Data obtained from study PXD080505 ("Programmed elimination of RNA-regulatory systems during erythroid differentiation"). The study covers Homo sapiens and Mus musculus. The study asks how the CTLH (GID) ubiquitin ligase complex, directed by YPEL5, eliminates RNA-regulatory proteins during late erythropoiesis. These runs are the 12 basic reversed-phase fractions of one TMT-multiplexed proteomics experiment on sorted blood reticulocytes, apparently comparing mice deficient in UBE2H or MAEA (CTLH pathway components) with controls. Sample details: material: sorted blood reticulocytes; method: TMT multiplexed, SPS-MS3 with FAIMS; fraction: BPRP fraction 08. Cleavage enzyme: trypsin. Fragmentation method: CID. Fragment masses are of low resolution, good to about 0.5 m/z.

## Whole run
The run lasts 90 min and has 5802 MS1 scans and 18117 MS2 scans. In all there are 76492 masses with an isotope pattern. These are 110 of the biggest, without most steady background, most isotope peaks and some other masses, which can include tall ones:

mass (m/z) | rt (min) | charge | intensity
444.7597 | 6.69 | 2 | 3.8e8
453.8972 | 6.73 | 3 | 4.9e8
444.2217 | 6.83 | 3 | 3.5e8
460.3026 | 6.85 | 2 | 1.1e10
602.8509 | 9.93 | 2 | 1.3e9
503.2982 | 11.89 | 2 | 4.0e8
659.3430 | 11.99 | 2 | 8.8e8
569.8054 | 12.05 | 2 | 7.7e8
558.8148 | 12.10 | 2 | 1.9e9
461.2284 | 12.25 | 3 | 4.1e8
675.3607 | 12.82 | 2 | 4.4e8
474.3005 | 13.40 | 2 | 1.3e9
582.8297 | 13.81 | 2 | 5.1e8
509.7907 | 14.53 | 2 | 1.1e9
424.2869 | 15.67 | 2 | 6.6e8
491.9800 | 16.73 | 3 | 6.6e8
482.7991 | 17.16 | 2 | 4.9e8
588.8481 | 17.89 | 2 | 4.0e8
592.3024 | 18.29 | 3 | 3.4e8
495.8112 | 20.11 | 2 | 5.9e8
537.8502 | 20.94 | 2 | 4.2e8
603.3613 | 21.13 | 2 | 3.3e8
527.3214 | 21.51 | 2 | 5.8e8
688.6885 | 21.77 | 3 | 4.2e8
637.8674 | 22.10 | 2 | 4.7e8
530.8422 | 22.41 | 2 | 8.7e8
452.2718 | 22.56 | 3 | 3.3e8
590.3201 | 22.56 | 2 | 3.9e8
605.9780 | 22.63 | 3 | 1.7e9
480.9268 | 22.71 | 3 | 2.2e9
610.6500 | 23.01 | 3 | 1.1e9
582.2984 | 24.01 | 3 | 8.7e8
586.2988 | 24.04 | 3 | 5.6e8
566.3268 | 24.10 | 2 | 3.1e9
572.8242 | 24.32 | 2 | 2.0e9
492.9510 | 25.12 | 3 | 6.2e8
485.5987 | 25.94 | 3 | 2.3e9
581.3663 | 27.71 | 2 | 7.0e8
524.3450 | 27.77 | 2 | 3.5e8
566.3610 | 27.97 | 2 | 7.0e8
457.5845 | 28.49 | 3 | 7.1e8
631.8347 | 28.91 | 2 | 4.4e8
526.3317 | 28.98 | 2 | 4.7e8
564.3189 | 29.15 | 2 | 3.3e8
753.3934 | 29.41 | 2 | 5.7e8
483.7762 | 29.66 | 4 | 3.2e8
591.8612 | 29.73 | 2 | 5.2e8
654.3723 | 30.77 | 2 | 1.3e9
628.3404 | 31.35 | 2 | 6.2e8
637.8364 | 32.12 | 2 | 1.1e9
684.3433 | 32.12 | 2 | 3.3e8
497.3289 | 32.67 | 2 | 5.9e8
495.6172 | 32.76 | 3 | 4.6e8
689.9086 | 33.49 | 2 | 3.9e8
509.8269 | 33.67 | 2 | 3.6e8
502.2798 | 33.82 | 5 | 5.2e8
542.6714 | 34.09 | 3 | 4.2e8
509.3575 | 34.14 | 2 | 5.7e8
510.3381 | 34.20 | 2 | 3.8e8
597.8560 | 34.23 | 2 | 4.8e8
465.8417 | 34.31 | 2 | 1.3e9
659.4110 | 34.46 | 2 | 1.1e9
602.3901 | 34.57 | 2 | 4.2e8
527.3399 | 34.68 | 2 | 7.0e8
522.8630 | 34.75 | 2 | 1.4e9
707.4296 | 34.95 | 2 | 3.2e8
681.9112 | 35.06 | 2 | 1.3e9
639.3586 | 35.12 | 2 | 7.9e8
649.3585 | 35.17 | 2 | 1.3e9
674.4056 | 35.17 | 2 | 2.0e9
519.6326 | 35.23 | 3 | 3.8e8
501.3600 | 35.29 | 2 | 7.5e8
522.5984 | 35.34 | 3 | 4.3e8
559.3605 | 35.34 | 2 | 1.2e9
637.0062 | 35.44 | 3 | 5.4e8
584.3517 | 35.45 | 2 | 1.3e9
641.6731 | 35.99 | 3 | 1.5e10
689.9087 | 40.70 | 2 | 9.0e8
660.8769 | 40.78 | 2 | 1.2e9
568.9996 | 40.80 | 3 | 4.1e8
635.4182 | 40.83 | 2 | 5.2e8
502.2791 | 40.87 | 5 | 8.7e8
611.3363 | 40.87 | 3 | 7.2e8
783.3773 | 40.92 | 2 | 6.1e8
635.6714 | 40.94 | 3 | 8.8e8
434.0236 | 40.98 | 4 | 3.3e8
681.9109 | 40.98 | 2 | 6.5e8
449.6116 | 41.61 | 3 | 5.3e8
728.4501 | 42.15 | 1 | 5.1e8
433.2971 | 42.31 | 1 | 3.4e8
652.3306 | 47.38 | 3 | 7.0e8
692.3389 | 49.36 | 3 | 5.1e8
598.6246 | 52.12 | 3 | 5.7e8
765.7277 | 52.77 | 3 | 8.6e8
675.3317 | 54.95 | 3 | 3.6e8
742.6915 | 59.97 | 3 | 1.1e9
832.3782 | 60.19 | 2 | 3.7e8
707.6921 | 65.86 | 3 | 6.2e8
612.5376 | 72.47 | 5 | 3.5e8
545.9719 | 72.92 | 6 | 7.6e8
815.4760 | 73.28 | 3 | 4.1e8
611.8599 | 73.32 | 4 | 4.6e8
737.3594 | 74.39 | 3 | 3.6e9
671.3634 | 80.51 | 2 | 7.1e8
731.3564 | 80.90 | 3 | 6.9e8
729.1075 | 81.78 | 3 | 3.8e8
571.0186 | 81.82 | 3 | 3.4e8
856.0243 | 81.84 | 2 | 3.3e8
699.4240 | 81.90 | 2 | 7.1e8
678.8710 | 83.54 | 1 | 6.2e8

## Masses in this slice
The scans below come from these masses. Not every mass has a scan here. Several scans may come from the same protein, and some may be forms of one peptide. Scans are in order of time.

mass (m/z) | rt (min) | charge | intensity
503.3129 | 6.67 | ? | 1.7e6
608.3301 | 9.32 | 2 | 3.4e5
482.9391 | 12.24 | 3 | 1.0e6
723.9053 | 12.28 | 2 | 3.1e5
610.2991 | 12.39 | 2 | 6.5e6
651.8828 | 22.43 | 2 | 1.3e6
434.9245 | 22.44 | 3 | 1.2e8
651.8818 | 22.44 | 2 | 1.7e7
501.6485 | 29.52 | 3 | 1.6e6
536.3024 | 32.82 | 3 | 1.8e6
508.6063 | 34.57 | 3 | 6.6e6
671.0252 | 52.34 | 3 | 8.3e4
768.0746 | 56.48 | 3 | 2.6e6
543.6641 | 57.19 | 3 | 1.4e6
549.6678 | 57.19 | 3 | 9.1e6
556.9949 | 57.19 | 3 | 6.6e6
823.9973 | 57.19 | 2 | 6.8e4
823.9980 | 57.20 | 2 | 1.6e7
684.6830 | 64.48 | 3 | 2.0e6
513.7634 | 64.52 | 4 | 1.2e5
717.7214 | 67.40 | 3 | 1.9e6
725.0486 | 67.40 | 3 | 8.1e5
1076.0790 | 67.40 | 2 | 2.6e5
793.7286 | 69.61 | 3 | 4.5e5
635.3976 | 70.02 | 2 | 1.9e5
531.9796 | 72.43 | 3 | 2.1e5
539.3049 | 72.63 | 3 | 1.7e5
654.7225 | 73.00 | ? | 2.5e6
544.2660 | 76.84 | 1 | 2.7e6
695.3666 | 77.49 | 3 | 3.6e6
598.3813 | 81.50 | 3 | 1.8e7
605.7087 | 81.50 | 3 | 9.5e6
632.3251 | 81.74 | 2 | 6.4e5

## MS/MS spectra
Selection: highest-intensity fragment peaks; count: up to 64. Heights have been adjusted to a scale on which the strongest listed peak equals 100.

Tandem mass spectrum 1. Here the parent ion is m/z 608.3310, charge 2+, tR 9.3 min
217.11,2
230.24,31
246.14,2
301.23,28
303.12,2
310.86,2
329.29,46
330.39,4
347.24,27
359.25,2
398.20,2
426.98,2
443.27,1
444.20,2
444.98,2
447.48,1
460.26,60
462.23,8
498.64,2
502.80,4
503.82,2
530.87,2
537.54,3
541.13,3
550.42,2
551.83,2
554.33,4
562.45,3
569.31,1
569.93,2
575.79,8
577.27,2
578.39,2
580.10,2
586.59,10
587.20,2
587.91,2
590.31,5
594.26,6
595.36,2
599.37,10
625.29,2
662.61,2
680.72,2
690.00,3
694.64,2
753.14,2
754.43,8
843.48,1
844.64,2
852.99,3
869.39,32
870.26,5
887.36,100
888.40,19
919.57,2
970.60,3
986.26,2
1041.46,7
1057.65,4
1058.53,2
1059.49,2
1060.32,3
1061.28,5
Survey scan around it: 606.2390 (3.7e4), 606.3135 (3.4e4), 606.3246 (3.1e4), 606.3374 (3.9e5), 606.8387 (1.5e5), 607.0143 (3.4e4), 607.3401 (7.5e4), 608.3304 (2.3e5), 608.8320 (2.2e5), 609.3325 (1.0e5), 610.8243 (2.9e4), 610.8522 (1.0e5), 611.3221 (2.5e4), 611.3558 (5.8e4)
Peaks accounted for: 246.14: y2+ +AR | 347.24: y3+ +T | 462.23: y4+ +D | 887.36: y8+ | 329.29: b1+ +[+229.1629]-V | 554.33: b3+ +PQ | 625.29: b4+ +A | 754.43: b5+ +E | 869.39: b6+ +D | 970.60: b7+ +T | 1041.46: b8+ +A | 301.23: a1+ | 599.37: p-H2O++ | 870.26: b6+ M+1 | 888.40: y8+ M+1
Best match: [+229.1629]-VPQAEDTAR (confidence 0.99)
From: MAD2L1-binding protein (Mad2l1bp, Q9DCX1)

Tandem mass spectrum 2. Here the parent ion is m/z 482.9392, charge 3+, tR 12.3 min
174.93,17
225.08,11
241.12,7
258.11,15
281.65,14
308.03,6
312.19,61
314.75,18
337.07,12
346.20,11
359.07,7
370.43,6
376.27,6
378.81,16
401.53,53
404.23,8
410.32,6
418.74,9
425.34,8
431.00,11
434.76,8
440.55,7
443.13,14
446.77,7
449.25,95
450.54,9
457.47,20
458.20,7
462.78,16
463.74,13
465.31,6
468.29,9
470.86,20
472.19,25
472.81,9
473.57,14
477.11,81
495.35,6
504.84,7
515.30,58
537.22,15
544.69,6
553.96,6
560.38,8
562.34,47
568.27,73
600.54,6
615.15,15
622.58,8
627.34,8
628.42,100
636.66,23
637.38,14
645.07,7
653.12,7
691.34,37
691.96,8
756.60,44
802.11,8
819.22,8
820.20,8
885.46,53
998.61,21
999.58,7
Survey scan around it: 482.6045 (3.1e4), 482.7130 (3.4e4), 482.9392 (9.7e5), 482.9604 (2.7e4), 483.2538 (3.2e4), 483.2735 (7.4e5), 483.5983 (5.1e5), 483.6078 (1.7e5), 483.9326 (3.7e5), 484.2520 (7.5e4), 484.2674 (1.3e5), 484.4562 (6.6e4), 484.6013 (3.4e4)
Peaks accounted for: 312.19: y2+ +HR | 449.25: y3+ +H | 562.34: y4+ +I | 281.65: y4++ | 691.34: y5+ +E | 346.20: y5++ | 410.32: y6++ +Q | 495.35: y8++ +GI | 544.69: y9++ +V | 458.20: b2+ +[+229.1629]-EV | 515.30: b3+ +G | 628.42: b4+ +I | 314.75: b4++ | 756.60: b5+ +Q | 378.81: b5++ | 885.46: b6+ +E | 443.13: b6++ | 998.61: b7+ +I | 568.27: b8++ +H | 477.11: p-H2O+++ | 999.58: b7+ M+1
Best match: [+229.1629]-EVGIQEIHHR (confidence 0.99)
From: Elongator complex protein 3 (Elp3, Q9CZX0)

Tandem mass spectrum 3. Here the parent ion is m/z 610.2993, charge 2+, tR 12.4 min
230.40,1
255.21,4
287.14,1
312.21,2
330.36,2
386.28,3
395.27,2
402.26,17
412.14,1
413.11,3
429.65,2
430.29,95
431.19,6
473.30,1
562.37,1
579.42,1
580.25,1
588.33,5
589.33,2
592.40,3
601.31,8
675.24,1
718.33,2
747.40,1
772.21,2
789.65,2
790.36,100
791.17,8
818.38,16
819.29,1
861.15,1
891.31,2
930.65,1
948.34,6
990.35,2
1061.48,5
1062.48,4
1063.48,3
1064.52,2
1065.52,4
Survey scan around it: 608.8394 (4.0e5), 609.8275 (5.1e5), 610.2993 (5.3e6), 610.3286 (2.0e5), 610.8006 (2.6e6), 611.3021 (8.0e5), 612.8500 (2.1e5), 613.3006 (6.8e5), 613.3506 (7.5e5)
Peaks accounted for: 430.29: y4+ | 818.38: y7+ +WSD | 402.26: b2+ +[+229.1629]-GD | 588.33: b3+ +W | 790.36: b5+ +SD | 948.34: b7+ +TG | 255.21: y2-NH3+ | 601.31: p-H2O++ | 431.19: y4+ M+1 | 589.33: b3+ M+1 | 791.17: b5+ M+1 | 819.29: y7+ M+1
Best match: [+229.1629]-GDWSDTGPR (confidence 0.99)
From: DDB1- and CUL4-associated factor 6 (Dcaf6, Q9DC22)

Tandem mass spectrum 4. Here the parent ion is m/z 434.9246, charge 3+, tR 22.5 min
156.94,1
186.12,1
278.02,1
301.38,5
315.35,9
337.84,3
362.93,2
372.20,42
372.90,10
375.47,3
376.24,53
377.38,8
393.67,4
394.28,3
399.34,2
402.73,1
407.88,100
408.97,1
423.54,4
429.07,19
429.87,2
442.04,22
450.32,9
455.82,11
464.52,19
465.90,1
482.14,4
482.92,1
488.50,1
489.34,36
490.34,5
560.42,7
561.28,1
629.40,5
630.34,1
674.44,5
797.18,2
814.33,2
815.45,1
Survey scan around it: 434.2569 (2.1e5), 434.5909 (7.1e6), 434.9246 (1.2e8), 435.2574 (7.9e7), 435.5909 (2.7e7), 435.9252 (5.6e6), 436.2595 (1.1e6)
Peaks accounted for: 376.24: y1+ +K[+229.1629] | 489.34: y2+ +L | 560.42: y3+ +A | 674.44: y4+ +N | 337.84: y4++ | 482.14: b2+ +[+229.1629]-HD | 629.40: b3+ +F | 315.35: b3++ | 372.20: b4++ +N | 407.88: b5++ +A | 464.52: b6++ +L | 429.07: p-H2O+++ | 377.38: y1+ M+1 | 490.34: y2+ M+1 | 561.28: y3+ M+1 | 630.34: b3+ M+1
Best match: [+229.1629]-HDFNALK[+229.1629] (confidence 0.99)
From: Isoform 2 of Interferon-stimulated gene 20 kDa protein (Isg20, Q9JL16-2) (or a close relative)

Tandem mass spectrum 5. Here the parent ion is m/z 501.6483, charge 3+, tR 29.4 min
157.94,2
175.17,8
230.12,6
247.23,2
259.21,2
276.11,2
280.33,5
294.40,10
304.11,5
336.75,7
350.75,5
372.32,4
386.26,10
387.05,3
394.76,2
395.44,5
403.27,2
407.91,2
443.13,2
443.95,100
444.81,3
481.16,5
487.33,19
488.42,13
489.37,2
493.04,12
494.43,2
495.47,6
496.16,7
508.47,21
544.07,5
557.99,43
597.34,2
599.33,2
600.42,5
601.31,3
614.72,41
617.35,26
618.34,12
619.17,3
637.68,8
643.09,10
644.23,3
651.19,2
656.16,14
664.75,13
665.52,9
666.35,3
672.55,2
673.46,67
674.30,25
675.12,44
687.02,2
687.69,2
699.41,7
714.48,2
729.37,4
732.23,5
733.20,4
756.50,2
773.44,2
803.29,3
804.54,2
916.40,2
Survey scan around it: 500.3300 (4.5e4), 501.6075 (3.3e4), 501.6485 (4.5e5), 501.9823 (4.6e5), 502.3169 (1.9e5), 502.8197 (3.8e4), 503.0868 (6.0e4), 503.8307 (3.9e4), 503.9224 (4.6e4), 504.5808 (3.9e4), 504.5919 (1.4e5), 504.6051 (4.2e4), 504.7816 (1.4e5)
Peaks accounted for: 175.17: y1+ +R | 617.35: y5+ | 294.40: b1++ +[+229.1629]-K[+229.1629] | 386.26: b3++ +LA | 443.95: b4++ +D | 508.47: b5++ +E | 557.99: b6++ +V | 614.72: b7++ +I | 664.75: b8++ +T | 259.21: y2-NH3+ | 372.32: y3-NH3+ | 600.42: y5-NH3+ | 656.16: b8-H2O++ | 618.34: y5+ M+1
Best match: [+229.1629]-K[+229.1629]LADEVITR (confidence 0.99)
From: DDB1- and CUL4-associated factor 6 (Dcaf6, Q9DC22)

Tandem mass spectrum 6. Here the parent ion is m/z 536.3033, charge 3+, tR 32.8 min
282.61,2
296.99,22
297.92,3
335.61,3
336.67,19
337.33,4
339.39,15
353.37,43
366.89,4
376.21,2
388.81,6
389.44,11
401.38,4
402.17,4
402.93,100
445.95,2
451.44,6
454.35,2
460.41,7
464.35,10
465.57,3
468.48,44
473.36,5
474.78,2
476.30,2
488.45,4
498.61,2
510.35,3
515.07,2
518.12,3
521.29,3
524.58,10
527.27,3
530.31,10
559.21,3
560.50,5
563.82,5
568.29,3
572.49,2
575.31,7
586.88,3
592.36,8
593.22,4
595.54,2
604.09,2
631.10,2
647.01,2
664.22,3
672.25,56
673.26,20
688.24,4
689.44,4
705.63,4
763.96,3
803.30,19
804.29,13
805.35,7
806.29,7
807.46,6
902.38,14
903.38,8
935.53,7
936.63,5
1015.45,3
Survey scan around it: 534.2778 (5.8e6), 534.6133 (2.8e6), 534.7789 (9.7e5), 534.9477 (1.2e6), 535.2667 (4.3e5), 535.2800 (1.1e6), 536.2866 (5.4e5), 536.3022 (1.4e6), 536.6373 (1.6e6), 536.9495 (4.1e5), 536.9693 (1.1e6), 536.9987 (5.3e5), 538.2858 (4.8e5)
Peaks accounted for: 672.25: y6+ | 336.67: y6++ | 803.30: y7+ +M | 902.38: y8+ +V | 572.49: y10++ +QI | 464.35: b2+ +[+229.1629]-PH | 592.36: b3+ +Q | 296.99: b3++ | 353.37: b4++ +I | 935.53: b6+ +VM | 468.48: b6++ | 530.31: p-H2O+++ | 593.22: b3+ M+1 | 673.26: y6+ M+1 | 903.38: y8+ M+1 | 936.63: b6+ M+1
Best match: [+229.1629]-PHQIVMPSAIER (confidence 0.99)
From: Ubiquitin carboxyl-terminal hydrolase 9X (Usp9x, P70398)

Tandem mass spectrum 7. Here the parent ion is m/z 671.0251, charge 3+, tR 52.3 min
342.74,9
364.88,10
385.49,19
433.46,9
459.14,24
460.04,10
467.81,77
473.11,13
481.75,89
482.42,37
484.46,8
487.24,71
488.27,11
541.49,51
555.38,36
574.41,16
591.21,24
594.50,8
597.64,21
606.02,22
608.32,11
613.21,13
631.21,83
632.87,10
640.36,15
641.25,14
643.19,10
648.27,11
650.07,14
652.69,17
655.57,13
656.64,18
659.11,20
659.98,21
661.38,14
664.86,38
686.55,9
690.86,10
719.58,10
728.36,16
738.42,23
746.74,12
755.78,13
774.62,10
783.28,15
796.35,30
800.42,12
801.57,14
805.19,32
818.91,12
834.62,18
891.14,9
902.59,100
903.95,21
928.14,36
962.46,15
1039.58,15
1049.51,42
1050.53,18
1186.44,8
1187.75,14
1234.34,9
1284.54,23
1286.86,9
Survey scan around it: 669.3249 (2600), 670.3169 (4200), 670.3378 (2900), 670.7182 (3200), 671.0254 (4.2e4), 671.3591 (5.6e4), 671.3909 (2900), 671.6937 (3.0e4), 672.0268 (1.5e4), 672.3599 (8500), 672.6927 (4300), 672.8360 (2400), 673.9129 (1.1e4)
Peaks accounted for: 484.46: y4+ | 801.57: y7+ +EST | 902.59: y8+ +T | 1049.51: y9+ +F | 1186.44: y10+ +H | 690.86: y12++ +PP | 719.58: y13++ +G | 574.41: b3+ +[+229.1629]-MVN | 631.21: b4+ +G | 728.36: b5+ +P | 962.46: b7+ +PH | 481.75: b7++ | 555.38: b8++ +F | 606.02: b9++ +T | 661.38: b10-H2O++ | 805.19: b13-H2O++ | 1050.53: y9+ M+1
Best match: [+229.1629]-MVNGPPHFTESTVLPR (confidence 0.99)
From: Eukaryotic translation initiation factor 2A (Eif2a, Q8BJW6)

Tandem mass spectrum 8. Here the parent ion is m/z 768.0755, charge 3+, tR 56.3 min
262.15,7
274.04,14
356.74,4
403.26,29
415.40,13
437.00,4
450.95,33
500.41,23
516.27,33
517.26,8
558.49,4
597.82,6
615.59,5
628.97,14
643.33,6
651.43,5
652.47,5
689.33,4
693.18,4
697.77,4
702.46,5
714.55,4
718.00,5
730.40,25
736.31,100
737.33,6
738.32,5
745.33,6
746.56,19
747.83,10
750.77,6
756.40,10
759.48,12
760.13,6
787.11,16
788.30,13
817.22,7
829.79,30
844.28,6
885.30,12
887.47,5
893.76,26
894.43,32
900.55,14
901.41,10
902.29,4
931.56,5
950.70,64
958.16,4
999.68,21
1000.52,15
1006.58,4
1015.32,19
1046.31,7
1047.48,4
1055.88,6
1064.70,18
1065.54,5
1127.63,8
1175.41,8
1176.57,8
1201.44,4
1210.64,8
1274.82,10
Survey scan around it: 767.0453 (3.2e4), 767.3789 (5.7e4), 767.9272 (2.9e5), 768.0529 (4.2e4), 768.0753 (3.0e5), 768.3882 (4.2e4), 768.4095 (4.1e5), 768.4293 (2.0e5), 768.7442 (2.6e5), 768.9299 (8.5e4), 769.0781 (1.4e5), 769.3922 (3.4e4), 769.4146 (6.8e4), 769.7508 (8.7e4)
Peaks accounted for: 403.26: y3+ +EVR | 516.27: y4+ +I | 931.56: y8+ | 1175.41: y10+ +ED | 652.47: y11++ +Q | 958.16: y18++ | 558.49: b4+ | 415.40: b7++ +TAV | 900.55: b8+ +A | 450.95: b8++ | 500.41: b9++ +V | 1127.63: b10+ +Q | 628.97: b11++ +E | 894.43: b16++ | 950.70: b17++ +I | 1015.32: b18++ +E | 1064.70: b19++ +V | 643.33: y11-H2O++ | 730.40: y6+ or b6+ | 787.11: b14++ or y14++ | 999.68: b9+ or y19-H2O++ | 517.26: y4+ M+1 | 901.41: b8+ M+1
Best match: [+229.1629]-GTGLTAVAVQEDNSDVIEVR (confidence 0.99)
From: Sushi domain-containing protein 2 (Susd2, Q9DBX3)

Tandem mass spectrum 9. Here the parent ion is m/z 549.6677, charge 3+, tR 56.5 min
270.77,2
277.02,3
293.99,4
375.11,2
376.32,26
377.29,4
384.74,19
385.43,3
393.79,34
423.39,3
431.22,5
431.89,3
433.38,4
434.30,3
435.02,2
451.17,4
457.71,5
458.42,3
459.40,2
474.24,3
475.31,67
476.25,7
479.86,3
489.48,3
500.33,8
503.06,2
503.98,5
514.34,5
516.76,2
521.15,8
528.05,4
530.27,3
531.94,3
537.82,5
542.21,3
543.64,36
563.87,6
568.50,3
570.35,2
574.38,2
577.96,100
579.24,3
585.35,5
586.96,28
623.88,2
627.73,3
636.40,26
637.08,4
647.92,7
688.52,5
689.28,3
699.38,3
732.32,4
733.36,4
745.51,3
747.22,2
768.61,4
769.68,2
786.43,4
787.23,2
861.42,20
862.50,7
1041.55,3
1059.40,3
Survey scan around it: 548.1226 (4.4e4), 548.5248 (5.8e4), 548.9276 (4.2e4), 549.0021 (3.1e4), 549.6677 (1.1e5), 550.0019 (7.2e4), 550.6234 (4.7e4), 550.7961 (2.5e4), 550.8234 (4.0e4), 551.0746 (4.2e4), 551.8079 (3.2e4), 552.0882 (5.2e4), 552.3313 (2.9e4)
Peaks accounted for: 376.32: y1+ +K[+229.1629] | 475.31: y2+ +V | 786.43: y5+ +PTI | 393.79: y5++ | 531.94: y7++ +FE | 585.35: b4+ | 732.32: b5+ +F | 861.42: b6+ +E | 586.96: b9++ +PTI | 570.35: y3-H2O+ | 384.74: y5-H2O++ | 521.15: b8-H2O++ | 577.96: b9-H2O++ | 636.40: b10++ or y10-H2O++ | 543.64: p-H2O+++ | 377.29: y1+ M+1 | 476.25: y2+ M+1 | 862.50: b6+ M+1
Best match: [+229.1629]-QAGVFEPTIVK[+229.1629] (confidence 0.99)
From: T-complex protein 1 subunit alpha (Tcp1, P11983)

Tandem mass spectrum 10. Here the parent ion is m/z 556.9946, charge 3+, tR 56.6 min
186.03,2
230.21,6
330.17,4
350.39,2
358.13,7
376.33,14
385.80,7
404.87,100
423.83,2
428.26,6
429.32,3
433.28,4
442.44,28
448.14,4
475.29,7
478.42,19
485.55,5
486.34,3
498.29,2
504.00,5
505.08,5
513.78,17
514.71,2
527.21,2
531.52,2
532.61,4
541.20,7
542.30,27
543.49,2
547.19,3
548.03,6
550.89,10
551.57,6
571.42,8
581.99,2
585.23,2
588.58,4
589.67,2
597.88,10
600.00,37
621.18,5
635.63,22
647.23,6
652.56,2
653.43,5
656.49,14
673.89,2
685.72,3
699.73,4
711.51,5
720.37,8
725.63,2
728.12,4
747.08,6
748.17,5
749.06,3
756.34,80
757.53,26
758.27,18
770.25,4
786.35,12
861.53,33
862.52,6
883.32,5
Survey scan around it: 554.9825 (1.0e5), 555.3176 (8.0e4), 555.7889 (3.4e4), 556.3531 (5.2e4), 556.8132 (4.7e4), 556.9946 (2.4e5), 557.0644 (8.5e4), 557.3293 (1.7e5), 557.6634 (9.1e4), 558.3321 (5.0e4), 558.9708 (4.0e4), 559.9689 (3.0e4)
Peaks accounted for: 376.33: y1+ +K[+229.1629] | 475.29: y2+ +V | 786.35: y5+ +PTI | 656.49: y10++ | 585.23: b4+ | 883.32: b6+ +FE[+21.9819] | 442.44: b6++ | 597.88: b9++ +PTI | 330.17: a1+ | 550.89: p-H2O+++
Best match: [+229.1629]-QAGVFEPTIVK[+229.1629] with a sodium ion in place of a proton (+21.982 Da); the site is not settled (confidence 0.40)
From: T-complex protein 1 subunit alpha (Tcp1, P11983), if the peptide is right

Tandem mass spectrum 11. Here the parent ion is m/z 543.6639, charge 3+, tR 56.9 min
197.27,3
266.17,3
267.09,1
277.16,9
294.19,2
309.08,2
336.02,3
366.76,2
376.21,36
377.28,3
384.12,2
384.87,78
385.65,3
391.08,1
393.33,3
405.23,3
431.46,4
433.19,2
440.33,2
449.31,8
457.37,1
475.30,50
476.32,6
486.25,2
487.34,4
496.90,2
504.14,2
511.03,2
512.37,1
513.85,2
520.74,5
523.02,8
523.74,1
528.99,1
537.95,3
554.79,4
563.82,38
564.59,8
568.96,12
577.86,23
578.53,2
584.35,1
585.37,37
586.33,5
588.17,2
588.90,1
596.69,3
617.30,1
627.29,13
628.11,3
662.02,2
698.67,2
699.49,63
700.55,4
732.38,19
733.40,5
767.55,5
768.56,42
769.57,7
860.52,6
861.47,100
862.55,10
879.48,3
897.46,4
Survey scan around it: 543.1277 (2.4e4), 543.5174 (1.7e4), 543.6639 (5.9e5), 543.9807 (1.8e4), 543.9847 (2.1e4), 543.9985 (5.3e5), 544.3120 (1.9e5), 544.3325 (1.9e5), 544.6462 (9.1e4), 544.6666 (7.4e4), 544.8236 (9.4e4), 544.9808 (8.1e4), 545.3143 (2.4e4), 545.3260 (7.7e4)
Relative to scan 9, this peptide measures about 18.01 Da lighter. Recurring here: scan 9's b4+, b5+, b6+, y1+ and y2+. Moved by the same mass, divided by the ion's charge: that scan's b9++ to 577.86, y5+ to 768.56, y5++ to 384.87, y7++ to 523.02.
Peaks accounted for: 376.21: y1+ +K[+229.1629] | 475.30: y2+ +V | 768.56: y5+ +PT[-18.0106]I | 384.87: y5++ | 897.46: y6+ +E | 449.31: y6++ | 523.02: y7++ +F | 486.25: b3+ +[+229.1629]-QAG | 585.37: b4+ +V | 732.38: b5+ +F | 861.47: b6+ +E | 577.86: b9++ +PT[-18.0106]I | 627.29: b10++ +V | 568.96: b9-H2O++ | 377.28: y1+ M+1 | 476.32: y2+ M+1 | 586.33: b4+ M+1 | 733.40: b5+ M+1 | 769.57: y5+ M+1 | 862.55: b6+ M+1
Best match: [+229.1629]-QAGVFEPT[-18.0106]IVK[+229.1629] (confidence 0.90)
From: T-complex protein 1 subunit alpha (Tcp1, P11983)

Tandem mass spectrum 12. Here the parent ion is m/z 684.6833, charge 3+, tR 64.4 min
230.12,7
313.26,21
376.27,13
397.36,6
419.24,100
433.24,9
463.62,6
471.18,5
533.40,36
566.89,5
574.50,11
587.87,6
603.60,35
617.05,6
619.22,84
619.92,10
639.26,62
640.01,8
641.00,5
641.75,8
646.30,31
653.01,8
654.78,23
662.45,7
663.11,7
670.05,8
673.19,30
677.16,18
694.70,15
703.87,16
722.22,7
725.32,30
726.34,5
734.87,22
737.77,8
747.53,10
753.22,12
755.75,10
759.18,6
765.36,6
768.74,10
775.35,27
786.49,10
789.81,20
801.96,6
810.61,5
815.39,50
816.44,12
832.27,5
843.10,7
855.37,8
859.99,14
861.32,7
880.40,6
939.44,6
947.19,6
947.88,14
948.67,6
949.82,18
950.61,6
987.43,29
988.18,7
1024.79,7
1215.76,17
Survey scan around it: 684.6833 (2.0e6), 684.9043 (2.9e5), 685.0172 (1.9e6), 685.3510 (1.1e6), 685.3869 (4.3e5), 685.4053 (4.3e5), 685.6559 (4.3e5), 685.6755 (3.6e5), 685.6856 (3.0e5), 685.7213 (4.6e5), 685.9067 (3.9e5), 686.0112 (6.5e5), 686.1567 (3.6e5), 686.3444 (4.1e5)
Peaks accounted for: 376.27: y1+ +K[+229.1629] | 603.60: y3+ +IN | 815.39: y5+ +PD | 533.40: y7++ +LD[+21.9819] | 639.26: y9++ +PD | 703.87: y10++ +E | 789.81: y12++ +GD | 646.30: b4+ | 775.35: b5+ +E | 987.43: b7+ +PD | 619.22: b9++ +LD[+21.9819] | 725.32: b11++ +PD | 816.44: y5+ M+1
Best match: [+229.1629]-LMGDEPDLDPDINK[+229.1629] plus a sodium ion in place of a proton (+21.982 Da), site not determined (confidence 0.90)
From: Ubiquitin carboxyl-terminal hydrolase 9X (Usp9x, P70398) (or a close relative)

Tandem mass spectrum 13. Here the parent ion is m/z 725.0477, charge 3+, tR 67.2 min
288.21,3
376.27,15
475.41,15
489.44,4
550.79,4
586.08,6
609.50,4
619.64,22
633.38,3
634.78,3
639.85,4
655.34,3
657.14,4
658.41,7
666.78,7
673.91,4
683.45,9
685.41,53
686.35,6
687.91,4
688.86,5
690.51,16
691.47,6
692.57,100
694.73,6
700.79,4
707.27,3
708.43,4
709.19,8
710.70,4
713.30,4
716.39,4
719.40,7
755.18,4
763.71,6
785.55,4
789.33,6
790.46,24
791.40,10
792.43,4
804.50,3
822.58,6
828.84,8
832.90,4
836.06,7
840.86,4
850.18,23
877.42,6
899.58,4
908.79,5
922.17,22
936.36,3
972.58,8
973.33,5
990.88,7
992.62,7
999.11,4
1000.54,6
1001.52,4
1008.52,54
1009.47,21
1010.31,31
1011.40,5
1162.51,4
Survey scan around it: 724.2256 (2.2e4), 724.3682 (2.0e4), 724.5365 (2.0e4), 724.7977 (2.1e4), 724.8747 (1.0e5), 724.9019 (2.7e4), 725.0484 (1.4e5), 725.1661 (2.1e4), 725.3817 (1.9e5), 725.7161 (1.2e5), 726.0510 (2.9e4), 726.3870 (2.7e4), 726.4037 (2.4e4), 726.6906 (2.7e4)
Peaks accounted for: 376.27: y1+ +K[+229.1629] | 475.41: y2+ +V | 790.46: y5+ +VSE | 619.64: y10++ | 922.17: y15++ | 789.33: b5+ | 936.36: b6+ +F | 692.57: b11++ | 850.18: b14++ +VSE | 1008.52: y7-H2O+ | 683.45: b11-H2O++ | 791.40: y5+ M+1 | 1009.47: y7-H2O+ M+1
Best match: [+229.1629]-TWSQGFPGGVDVSEVK[+229.1629] plus a sodium ion in place of a proton (+21.982 Da), site not determined (confidence 0.90)
From: TOM1-like protein 1 (Tom1l1, Q923U0)

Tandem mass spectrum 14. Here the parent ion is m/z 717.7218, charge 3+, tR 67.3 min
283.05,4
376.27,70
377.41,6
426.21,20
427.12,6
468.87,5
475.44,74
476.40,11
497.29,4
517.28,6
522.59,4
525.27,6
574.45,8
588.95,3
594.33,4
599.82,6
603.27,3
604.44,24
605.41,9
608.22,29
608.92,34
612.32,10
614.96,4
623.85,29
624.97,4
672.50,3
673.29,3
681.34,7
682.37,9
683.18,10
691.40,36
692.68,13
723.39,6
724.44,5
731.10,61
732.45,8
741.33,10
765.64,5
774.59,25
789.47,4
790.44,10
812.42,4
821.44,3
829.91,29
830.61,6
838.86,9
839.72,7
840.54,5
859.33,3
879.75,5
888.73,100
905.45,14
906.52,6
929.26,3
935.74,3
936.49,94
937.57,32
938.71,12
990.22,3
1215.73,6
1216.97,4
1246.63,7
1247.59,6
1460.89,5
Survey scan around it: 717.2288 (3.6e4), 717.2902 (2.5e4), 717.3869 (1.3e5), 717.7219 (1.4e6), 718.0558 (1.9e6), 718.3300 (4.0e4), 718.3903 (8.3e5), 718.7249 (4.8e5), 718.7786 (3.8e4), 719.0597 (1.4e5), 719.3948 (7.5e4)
Compared with scan 13, the neutral mass is about 21.98 Da lighter. The peaks in common include scan 13's b5+, b6+, y1+, y2+ and y5+. Shifted by that mass, divided by the ion's charge: that scan's b11++ to 681.34, b14++ to 838.86, y10++ to 608.22.
Peaks accounted for: 376.27: y1+ +K[+229.1629] | 475.44: y2+ +V | 604.44: y3+ +E | 691.40: y4+ +S | 790.44: y5+ +V | 905.45: y6+ +D | 1215.73: y10+ | 608.22: y10++ | 682.37: y11++ +F | 517.28: b2+ +[+229.1629]-TW | 732.45: b4+ +SQ | 789.47: b5+ +G | 936.49: b6+ +F | 574.45: b9++ +PGG | 1246.63: b10+ +V | 623.85: b10++ | 681.34: b11++ +D | 731.10: b12++ +V | 838.86: b14++ +SE | 888.73: b15++ +V | 614.96: b10-H2O++ | 672.50: b11-H2O++ | 829.91: b14-H2O++ | 774.59: y13++ or b13++ | 377.41: y1+ M+1 | 476.40: y2+ M+1 | 605.41: y3+ M+1 | 906.52: y6+ M+1 | 937.57: b6+ M+1 | 1247.59: b10+ M+1
Best match: [+229.1629]-TWSQGFPGGVDVSEVK[+229.1629] (confidence 0.99)
From: TOM1-like protein 1 (Tom1l1, Q923U0)

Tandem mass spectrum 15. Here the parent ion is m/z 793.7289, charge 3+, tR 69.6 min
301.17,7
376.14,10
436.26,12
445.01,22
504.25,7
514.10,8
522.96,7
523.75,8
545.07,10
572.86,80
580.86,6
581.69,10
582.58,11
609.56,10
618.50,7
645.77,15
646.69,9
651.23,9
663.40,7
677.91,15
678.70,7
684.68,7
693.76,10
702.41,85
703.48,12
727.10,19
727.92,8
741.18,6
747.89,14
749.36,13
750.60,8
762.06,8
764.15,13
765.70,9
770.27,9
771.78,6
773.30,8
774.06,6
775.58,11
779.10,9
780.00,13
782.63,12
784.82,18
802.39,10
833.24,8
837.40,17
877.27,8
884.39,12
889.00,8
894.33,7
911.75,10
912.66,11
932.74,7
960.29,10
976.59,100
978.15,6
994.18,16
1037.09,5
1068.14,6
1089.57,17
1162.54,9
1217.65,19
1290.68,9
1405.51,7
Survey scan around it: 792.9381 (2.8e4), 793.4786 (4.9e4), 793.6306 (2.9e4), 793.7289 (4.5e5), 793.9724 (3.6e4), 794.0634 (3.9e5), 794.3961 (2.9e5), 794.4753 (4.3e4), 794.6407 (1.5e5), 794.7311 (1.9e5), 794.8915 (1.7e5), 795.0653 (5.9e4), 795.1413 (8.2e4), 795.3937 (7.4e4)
Peaks accounted for: 1089.57: y9+ | 1217.65: y10+ +Q | 609.56: y10++ | 802.39: b5+ | 1162.54: b9+ | 1290.68: b10+ +Q | 645.77: b10++ | 994.18: b16++ | 618.50: y5-NH3+ | 572.86: b9-H2O++ | 702.41: y12++ or b11++ | 976.59: y8+ or b7+
Best match: [+229.1629]-PC[+57.0215]ESVSSSVQLPEDELFAR (confidence 0.85)
From: Ubiquitin carboxyl-terminal hydrolase 9X (Usp9x, P70398)

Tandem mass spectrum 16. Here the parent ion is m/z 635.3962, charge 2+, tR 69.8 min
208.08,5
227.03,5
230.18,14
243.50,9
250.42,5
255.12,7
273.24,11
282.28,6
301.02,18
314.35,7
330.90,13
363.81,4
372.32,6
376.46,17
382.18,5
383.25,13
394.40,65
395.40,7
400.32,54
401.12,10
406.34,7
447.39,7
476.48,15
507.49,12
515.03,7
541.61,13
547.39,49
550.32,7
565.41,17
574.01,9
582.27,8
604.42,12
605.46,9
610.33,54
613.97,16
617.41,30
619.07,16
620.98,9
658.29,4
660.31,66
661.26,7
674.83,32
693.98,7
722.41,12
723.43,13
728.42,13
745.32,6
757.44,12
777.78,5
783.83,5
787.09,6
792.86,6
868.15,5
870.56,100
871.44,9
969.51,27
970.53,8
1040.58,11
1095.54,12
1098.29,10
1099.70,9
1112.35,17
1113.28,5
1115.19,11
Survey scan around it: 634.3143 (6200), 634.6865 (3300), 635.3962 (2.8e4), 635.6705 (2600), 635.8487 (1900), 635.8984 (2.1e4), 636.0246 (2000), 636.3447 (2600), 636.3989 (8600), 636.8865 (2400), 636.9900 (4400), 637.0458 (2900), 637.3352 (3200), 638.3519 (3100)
Peaks accounted for: 610.33: y5+ | 723.43: y6+ +L | 969.51: y8+ +VF | 301.02: b1+ +[+229.1629]-A | 547.39: b3+ +VF | 660.31: b4+ +L | 757.44: b5+ +P | 1095.54: b8+ +LPQ | 273.24: a1+ | 372.32: a2+ | 383.25: y3-NH3+ or b2-NH3+ | 400.32: b2+ or y3+ | 870.56: y7+ or b6+ | 661.26: b4+ M+1 | 970.53: y8+ M+1
Best match: [+229.1629]-AVFLPLPQR (confidence 0.99)
From: Secretion-regulating guanine nucleotide exchange factor (Sergef, Q80YD6)

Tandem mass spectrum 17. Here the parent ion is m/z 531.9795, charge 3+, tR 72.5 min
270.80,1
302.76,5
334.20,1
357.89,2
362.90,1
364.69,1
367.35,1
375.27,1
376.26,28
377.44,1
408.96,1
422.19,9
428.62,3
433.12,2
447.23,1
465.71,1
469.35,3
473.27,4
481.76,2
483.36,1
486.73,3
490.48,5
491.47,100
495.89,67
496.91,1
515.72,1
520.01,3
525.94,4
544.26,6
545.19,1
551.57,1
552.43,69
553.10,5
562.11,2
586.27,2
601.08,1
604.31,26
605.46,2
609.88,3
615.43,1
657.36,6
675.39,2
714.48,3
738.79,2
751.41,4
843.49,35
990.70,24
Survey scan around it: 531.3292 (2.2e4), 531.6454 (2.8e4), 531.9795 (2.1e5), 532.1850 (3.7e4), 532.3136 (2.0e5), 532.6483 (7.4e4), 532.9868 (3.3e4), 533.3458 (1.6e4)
Peaks accounted for: 376.26: y1+ +K[+229.1629] | 491.47: y2+ +D | 604.31: y3+ +I | 302.76: y3++ | 751.41: y4+ +F | 469.35: y6++ +GE | 544.26: b3+ +[+229.1629]-NTV | 657.36: b4+ +L | 714.48: b5+ +G | 843.49: b6+ +E | 422.19: b6++ | 990.70: b7+ +F | 495.89: b7++ | 552.43: b8++ +I | 609.88: b9++ +D | 473.27: y2-H2O+ | 586.27: y3-H2O+ | 486.73: b7-H2O++ | 377.44: y1+ M+1 | 545.19: b3+ M+1 | 605.46: y3+ M+1
Best match: [+229.1629]-NTVLGEFIDK[+229.1629] (confidence 0.99)
From: Pyridoxal phosphate phosphatase PHOSPHO2 (Phospho2, Q9D9M5)

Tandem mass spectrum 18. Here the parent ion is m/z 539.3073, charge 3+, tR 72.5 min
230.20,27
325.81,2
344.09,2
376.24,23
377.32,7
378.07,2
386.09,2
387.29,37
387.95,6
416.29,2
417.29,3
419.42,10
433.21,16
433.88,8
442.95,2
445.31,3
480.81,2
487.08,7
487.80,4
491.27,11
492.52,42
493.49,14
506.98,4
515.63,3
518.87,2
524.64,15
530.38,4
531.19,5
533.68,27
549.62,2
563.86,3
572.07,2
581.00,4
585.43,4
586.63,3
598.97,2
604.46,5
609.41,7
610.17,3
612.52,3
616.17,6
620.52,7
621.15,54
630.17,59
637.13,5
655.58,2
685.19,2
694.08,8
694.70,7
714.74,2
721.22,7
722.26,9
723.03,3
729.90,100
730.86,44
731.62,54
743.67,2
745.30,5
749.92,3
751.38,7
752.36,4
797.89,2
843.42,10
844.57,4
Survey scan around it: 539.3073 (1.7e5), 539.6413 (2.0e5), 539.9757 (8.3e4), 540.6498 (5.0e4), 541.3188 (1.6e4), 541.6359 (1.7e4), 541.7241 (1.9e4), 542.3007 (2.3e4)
Peaks accounted for: 376.24: y1+ +K[+229.1629] | 491.27: y2+ +D | 604.46: y3+ +I | 751.38: y4+ +F | 344.09: b1+ +[+229.1629]-N | 445.31: b2+ +T | 433.21: b6++ | 621.15: b9++ +FID | 417.29: a2+ | 533.68: p-H2O+++ | 377.32: y1+ M+1
Best match: [+229.1629]-NTVLGEFIDK[+229.1629] and a sodium ion in place of a proton (+21.982 Da), position not fixed by the fragments (confidence 0.40) / [+229.1629]-TREALADRGELR (confidence 0.15)
More than one peptide fits the precursor and some of the fragments.
From: Pyridoxal phosphate phosphatase PHOSPHO2 (Phospho2, Q9D9M5), if the peptide is right

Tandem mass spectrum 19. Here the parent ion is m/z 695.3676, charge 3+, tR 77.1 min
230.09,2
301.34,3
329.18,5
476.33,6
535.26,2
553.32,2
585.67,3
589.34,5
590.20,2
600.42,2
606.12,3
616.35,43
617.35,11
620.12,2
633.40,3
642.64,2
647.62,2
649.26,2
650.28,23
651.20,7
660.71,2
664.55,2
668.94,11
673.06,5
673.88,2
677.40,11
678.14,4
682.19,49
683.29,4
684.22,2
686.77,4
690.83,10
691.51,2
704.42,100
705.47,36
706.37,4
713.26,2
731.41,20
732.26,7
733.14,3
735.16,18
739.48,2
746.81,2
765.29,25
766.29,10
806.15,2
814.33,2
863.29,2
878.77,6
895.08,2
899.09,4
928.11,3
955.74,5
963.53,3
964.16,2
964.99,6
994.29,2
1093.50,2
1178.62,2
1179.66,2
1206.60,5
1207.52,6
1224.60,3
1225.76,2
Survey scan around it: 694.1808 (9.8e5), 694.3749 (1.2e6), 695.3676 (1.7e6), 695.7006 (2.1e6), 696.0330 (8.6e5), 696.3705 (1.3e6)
Peaks accounted for: 616.35: y6+ | 731.41: y7+ +D | 690.83: y13++ | 329.18: b1+ +[+229.1629]-V | 476.33: b2+ +F | 589.34: b3+ +L | 704.42: b4+ +D | 677.40: b10++ | 735.16: b11++ +D | 899.09: b15++ | 633.40: y12-H2O++ | 301.34: a1+ | 590.20: b3+ M+1 | 617.35: y6+ M+1 | 705.47: b4+ M+1 | 732.26: y7+ M+1
Best match: [+229.1629]-VFLDPNTLSDDGTVALR, carrying a sodium ion in place of a proton (+21.982 Da) at an undetermined site (confidence 0.90)
From: Prolyl endopeptidase (Prep, Q9QUR6)

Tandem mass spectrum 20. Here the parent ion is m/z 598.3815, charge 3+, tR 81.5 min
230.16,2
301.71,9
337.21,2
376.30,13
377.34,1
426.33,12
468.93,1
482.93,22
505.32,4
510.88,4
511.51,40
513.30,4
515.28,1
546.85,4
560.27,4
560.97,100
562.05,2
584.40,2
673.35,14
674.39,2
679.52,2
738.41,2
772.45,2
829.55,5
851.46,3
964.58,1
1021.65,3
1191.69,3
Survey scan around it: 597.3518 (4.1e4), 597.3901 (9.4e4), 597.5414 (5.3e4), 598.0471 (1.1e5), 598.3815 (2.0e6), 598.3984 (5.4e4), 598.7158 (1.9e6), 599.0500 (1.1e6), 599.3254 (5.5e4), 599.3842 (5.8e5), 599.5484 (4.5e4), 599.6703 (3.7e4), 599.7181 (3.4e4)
Peaks accounted for: 376.30: y1+ +K[+229.1629] | 505.32: y2+ +E | 301.71: y3++ +P | 673.35: y4+ +A | 337.21: y4++ | 772.45: y5+ +V | 829.55: y6+ +G | 513.30: b3+ +[+229.1629]-GLI | 738.41: b5+ +PQ | 851.46: b6+ +L | 426.33: b6++ | 964.58: b7+ +I | 482.93: b7++ | 1021.65: b8+ +G | 511.51: b8++ | 560.97: b9++ +V | 1191.69: b10+ +A | 377.34: y1+ M+1 | 674.39: y4+ M+1
Best match: [+229.1629]-GLIPQLIGVAPEK[+229.1629] (confidence 0.50) / [+229.1629]-GLLPQLLGVAPEK[+229.1629] (confidence 0.50)
These differ only by I and L, which have the same mass.
From: Electrogenic aspartate/glutamate antiporter SLC25A12, mitochondrial (Slc25a12, Q8BH59) (or a close relative)

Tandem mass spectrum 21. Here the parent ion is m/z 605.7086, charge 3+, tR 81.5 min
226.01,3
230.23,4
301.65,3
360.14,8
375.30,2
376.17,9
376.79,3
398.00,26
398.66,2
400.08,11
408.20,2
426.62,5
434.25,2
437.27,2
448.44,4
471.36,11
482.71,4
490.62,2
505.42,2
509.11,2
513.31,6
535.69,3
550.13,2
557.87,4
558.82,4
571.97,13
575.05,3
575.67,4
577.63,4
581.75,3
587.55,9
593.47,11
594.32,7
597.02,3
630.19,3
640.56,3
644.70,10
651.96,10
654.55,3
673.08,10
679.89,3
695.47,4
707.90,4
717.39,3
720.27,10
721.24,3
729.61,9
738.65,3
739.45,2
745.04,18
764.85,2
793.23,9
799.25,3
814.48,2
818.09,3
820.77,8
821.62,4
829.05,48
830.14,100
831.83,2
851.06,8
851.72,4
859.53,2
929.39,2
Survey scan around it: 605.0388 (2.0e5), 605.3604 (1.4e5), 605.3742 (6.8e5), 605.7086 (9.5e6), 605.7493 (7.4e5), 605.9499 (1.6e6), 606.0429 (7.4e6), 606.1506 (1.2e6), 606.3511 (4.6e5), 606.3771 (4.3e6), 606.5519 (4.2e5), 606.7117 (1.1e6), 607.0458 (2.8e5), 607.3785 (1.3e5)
Peaks accounted for: nothing assigned
Best match: unknown

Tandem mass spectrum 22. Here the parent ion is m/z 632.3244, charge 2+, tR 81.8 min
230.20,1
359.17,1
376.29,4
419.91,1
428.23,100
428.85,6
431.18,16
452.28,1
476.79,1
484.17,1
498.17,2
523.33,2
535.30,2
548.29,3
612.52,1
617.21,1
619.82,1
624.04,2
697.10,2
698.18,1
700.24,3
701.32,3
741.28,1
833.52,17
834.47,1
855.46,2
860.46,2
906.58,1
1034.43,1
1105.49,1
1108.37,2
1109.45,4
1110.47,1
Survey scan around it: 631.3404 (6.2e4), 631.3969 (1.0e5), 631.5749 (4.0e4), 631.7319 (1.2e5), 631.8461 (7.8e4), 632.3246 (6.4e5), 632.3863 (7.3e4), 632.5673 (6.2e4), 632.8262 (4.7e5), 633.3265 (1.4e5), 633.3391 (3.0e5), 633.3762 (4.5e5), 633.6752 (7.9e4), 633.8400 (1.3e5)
Peaks accounted for: nothing assigned
Best match: not identified

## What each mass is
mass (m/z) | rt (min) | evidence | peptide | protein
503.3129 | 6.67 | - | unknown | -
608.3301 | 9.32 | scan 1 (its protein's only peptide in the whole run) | [+229.1629]-VPQAEDTAR | Mad2l1bp (rests on one peptide)
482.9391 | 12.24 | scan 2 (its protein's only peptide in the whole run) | [+229.1629]-EVGIQEIHHR | Elp3 (rests on one peptide)
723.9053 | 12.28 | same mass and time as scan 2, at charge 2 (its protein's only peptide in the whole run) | [+229.1629]-EVGIQEIHHR | Elp3 (rests on one peptide)
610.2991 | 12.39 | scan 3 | [+229.1629]-GDWSDTGPR | Dcaf6
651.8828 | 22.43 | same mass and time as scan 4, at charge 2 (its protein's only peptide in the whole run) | [+229.1629]-HDFNALK[+229.1629] | Isg20 (or a close relative) (rests on one peptide)
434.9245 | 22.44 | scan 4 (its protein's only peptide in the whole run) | [+229.1629]-HDFNALK[+229.1629] | Isg20 (or a close relative) (rests on one peptide)
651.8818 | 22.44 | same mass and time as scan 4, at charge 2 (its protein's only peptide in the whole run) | [+229.1629]-HDFNALK[+229.1629] | Isg20 (or a close relative) (rests on one peptide)
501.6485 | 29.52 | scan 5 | [+229.1629]-K[+229.1629]LADEVITR | Dcaf6
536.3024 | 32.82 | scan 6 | [+229.1629]-PHQIVMPSAIER | Usp9x
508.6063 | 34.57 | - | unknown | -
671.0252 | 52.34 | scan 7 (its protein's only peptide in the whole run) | [+229.1629]-MVNGPPHFTESTVLPR | Eif2a (rests on one peptide)
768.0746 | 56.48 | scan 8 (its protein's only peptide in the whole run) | [+229.1629]-GTGLTAVAVQEDNSDVIEVR | Susd2 (rests on one peptide)
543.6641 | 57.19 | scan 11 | [+229.1629]-QAGVFEPT[-18.0106]IVK[+229.1629] | Tcp1
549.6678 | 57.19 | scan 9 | [+229.1629]-QAGVFEPTIVK[+229.1629] | Tcp1
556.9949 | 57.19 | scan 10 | [+229.1629]-QAGVFEPTIVK[+229.1629] with a sodium ion in place of a proton (+21.982 Da) (unlocalised) (only a guess) | Tcp1, if the peptide is right
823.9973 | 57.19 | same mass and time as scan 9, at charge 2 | [+229.1629]-QAGVFEPTIVK[+229.1629] | Tcp1
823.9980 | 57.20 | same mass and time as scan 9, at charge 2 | [+229.1629]-QAGVFEPTIVK[+229.1629] | Tcp1
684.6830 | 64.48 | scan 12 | [+229.1629]-LMGDEPDLDPDINK[+229.1629] and a sodium ion in place of a proton (+21.982 Da), position not fixed by the fragments | Usp9x (or a close relative)
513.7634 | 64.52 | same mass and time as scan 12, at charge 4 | [+229.1629]-LMGDEPDLDPDINK[+229.1629] plus a sodium ion in place of a proton (+21.982 Da), site not determined | Usp9x (or a close relative)
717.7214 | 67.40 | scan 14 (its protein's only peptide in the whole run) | [+229.1629]-TWSQGFPGGVDVSEVK[+229.1629] | Tom1l1 (rests on one peptide)
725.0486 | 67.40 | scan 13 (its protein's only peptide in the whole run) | [+229.1629]-TWSQGFPGGVDVSEVK[+229.1629] with a sodium ion in place of a proton (+21.982 Da) (unlocalised) | Tom1l1 (rests on one peptide)
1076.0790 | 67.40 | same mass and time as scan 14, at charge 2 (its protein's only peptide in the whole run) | [+229.1629]-TWSQGFPGGVDVSEVK[+229.1629] | Tom1l1 (rests on one peptide)
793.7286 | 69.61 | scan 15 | [+229.1629]-PC[+57.0215]ESVSSSVQLPEDELFAR | Usp9x
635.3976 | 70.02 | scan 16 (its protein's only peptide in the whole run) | [+229.1629]-AVFLPLPQR | Sergef (rests on one peptide)
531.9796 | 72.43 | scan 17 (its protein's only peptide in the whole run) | [+229.1629]-NTVLGEFIDK[+229.1629] | Phospho2 (rests on one peptide)
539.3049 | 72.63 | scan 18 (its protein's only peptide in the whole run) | [+229.1629]-NTVLGEFIDK[+229.1629] plus a sodium ion in place of a proton (+21.982 Da), site not determined (only a guess) | Phospho2, if the peptide is right (rests on one peptide)
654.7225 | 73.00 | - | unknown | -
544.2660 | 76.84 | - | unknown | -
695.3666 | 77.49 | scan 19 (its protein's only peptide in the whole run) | [+229.1629]-VFLDPNTLSDDGTVALR with a sodium ion in place of a proton (+21.982 Da); the site is not settled | Prep (rests on one peptide)
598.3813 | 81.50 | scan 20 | [+229.1629]-GLIPQLIGVAPEK[+229.1629] (I or L uncertain) | Slc25a12 (or a close relative)
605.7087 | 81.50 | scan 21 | unknown | -
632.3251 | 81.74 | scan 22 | unknown | -

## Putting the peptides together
- Scans 3 and 5: 2 peptides of DDB1- and CUL4-associated factor 6 (Dcaf6, Q9DC22). These scans cover residues 314-322 and 816-824 of its 876 residues.
- Scans 6, 12 and 15: 3 peptides of Ubiquitin carboxyl-terminal hydrolase 9X (Usp9x, P70398). These scans cover residues 192-210, 704-717 and 1978-1989 of its 2559 residues. 1 of the peptides could also come from a close relative.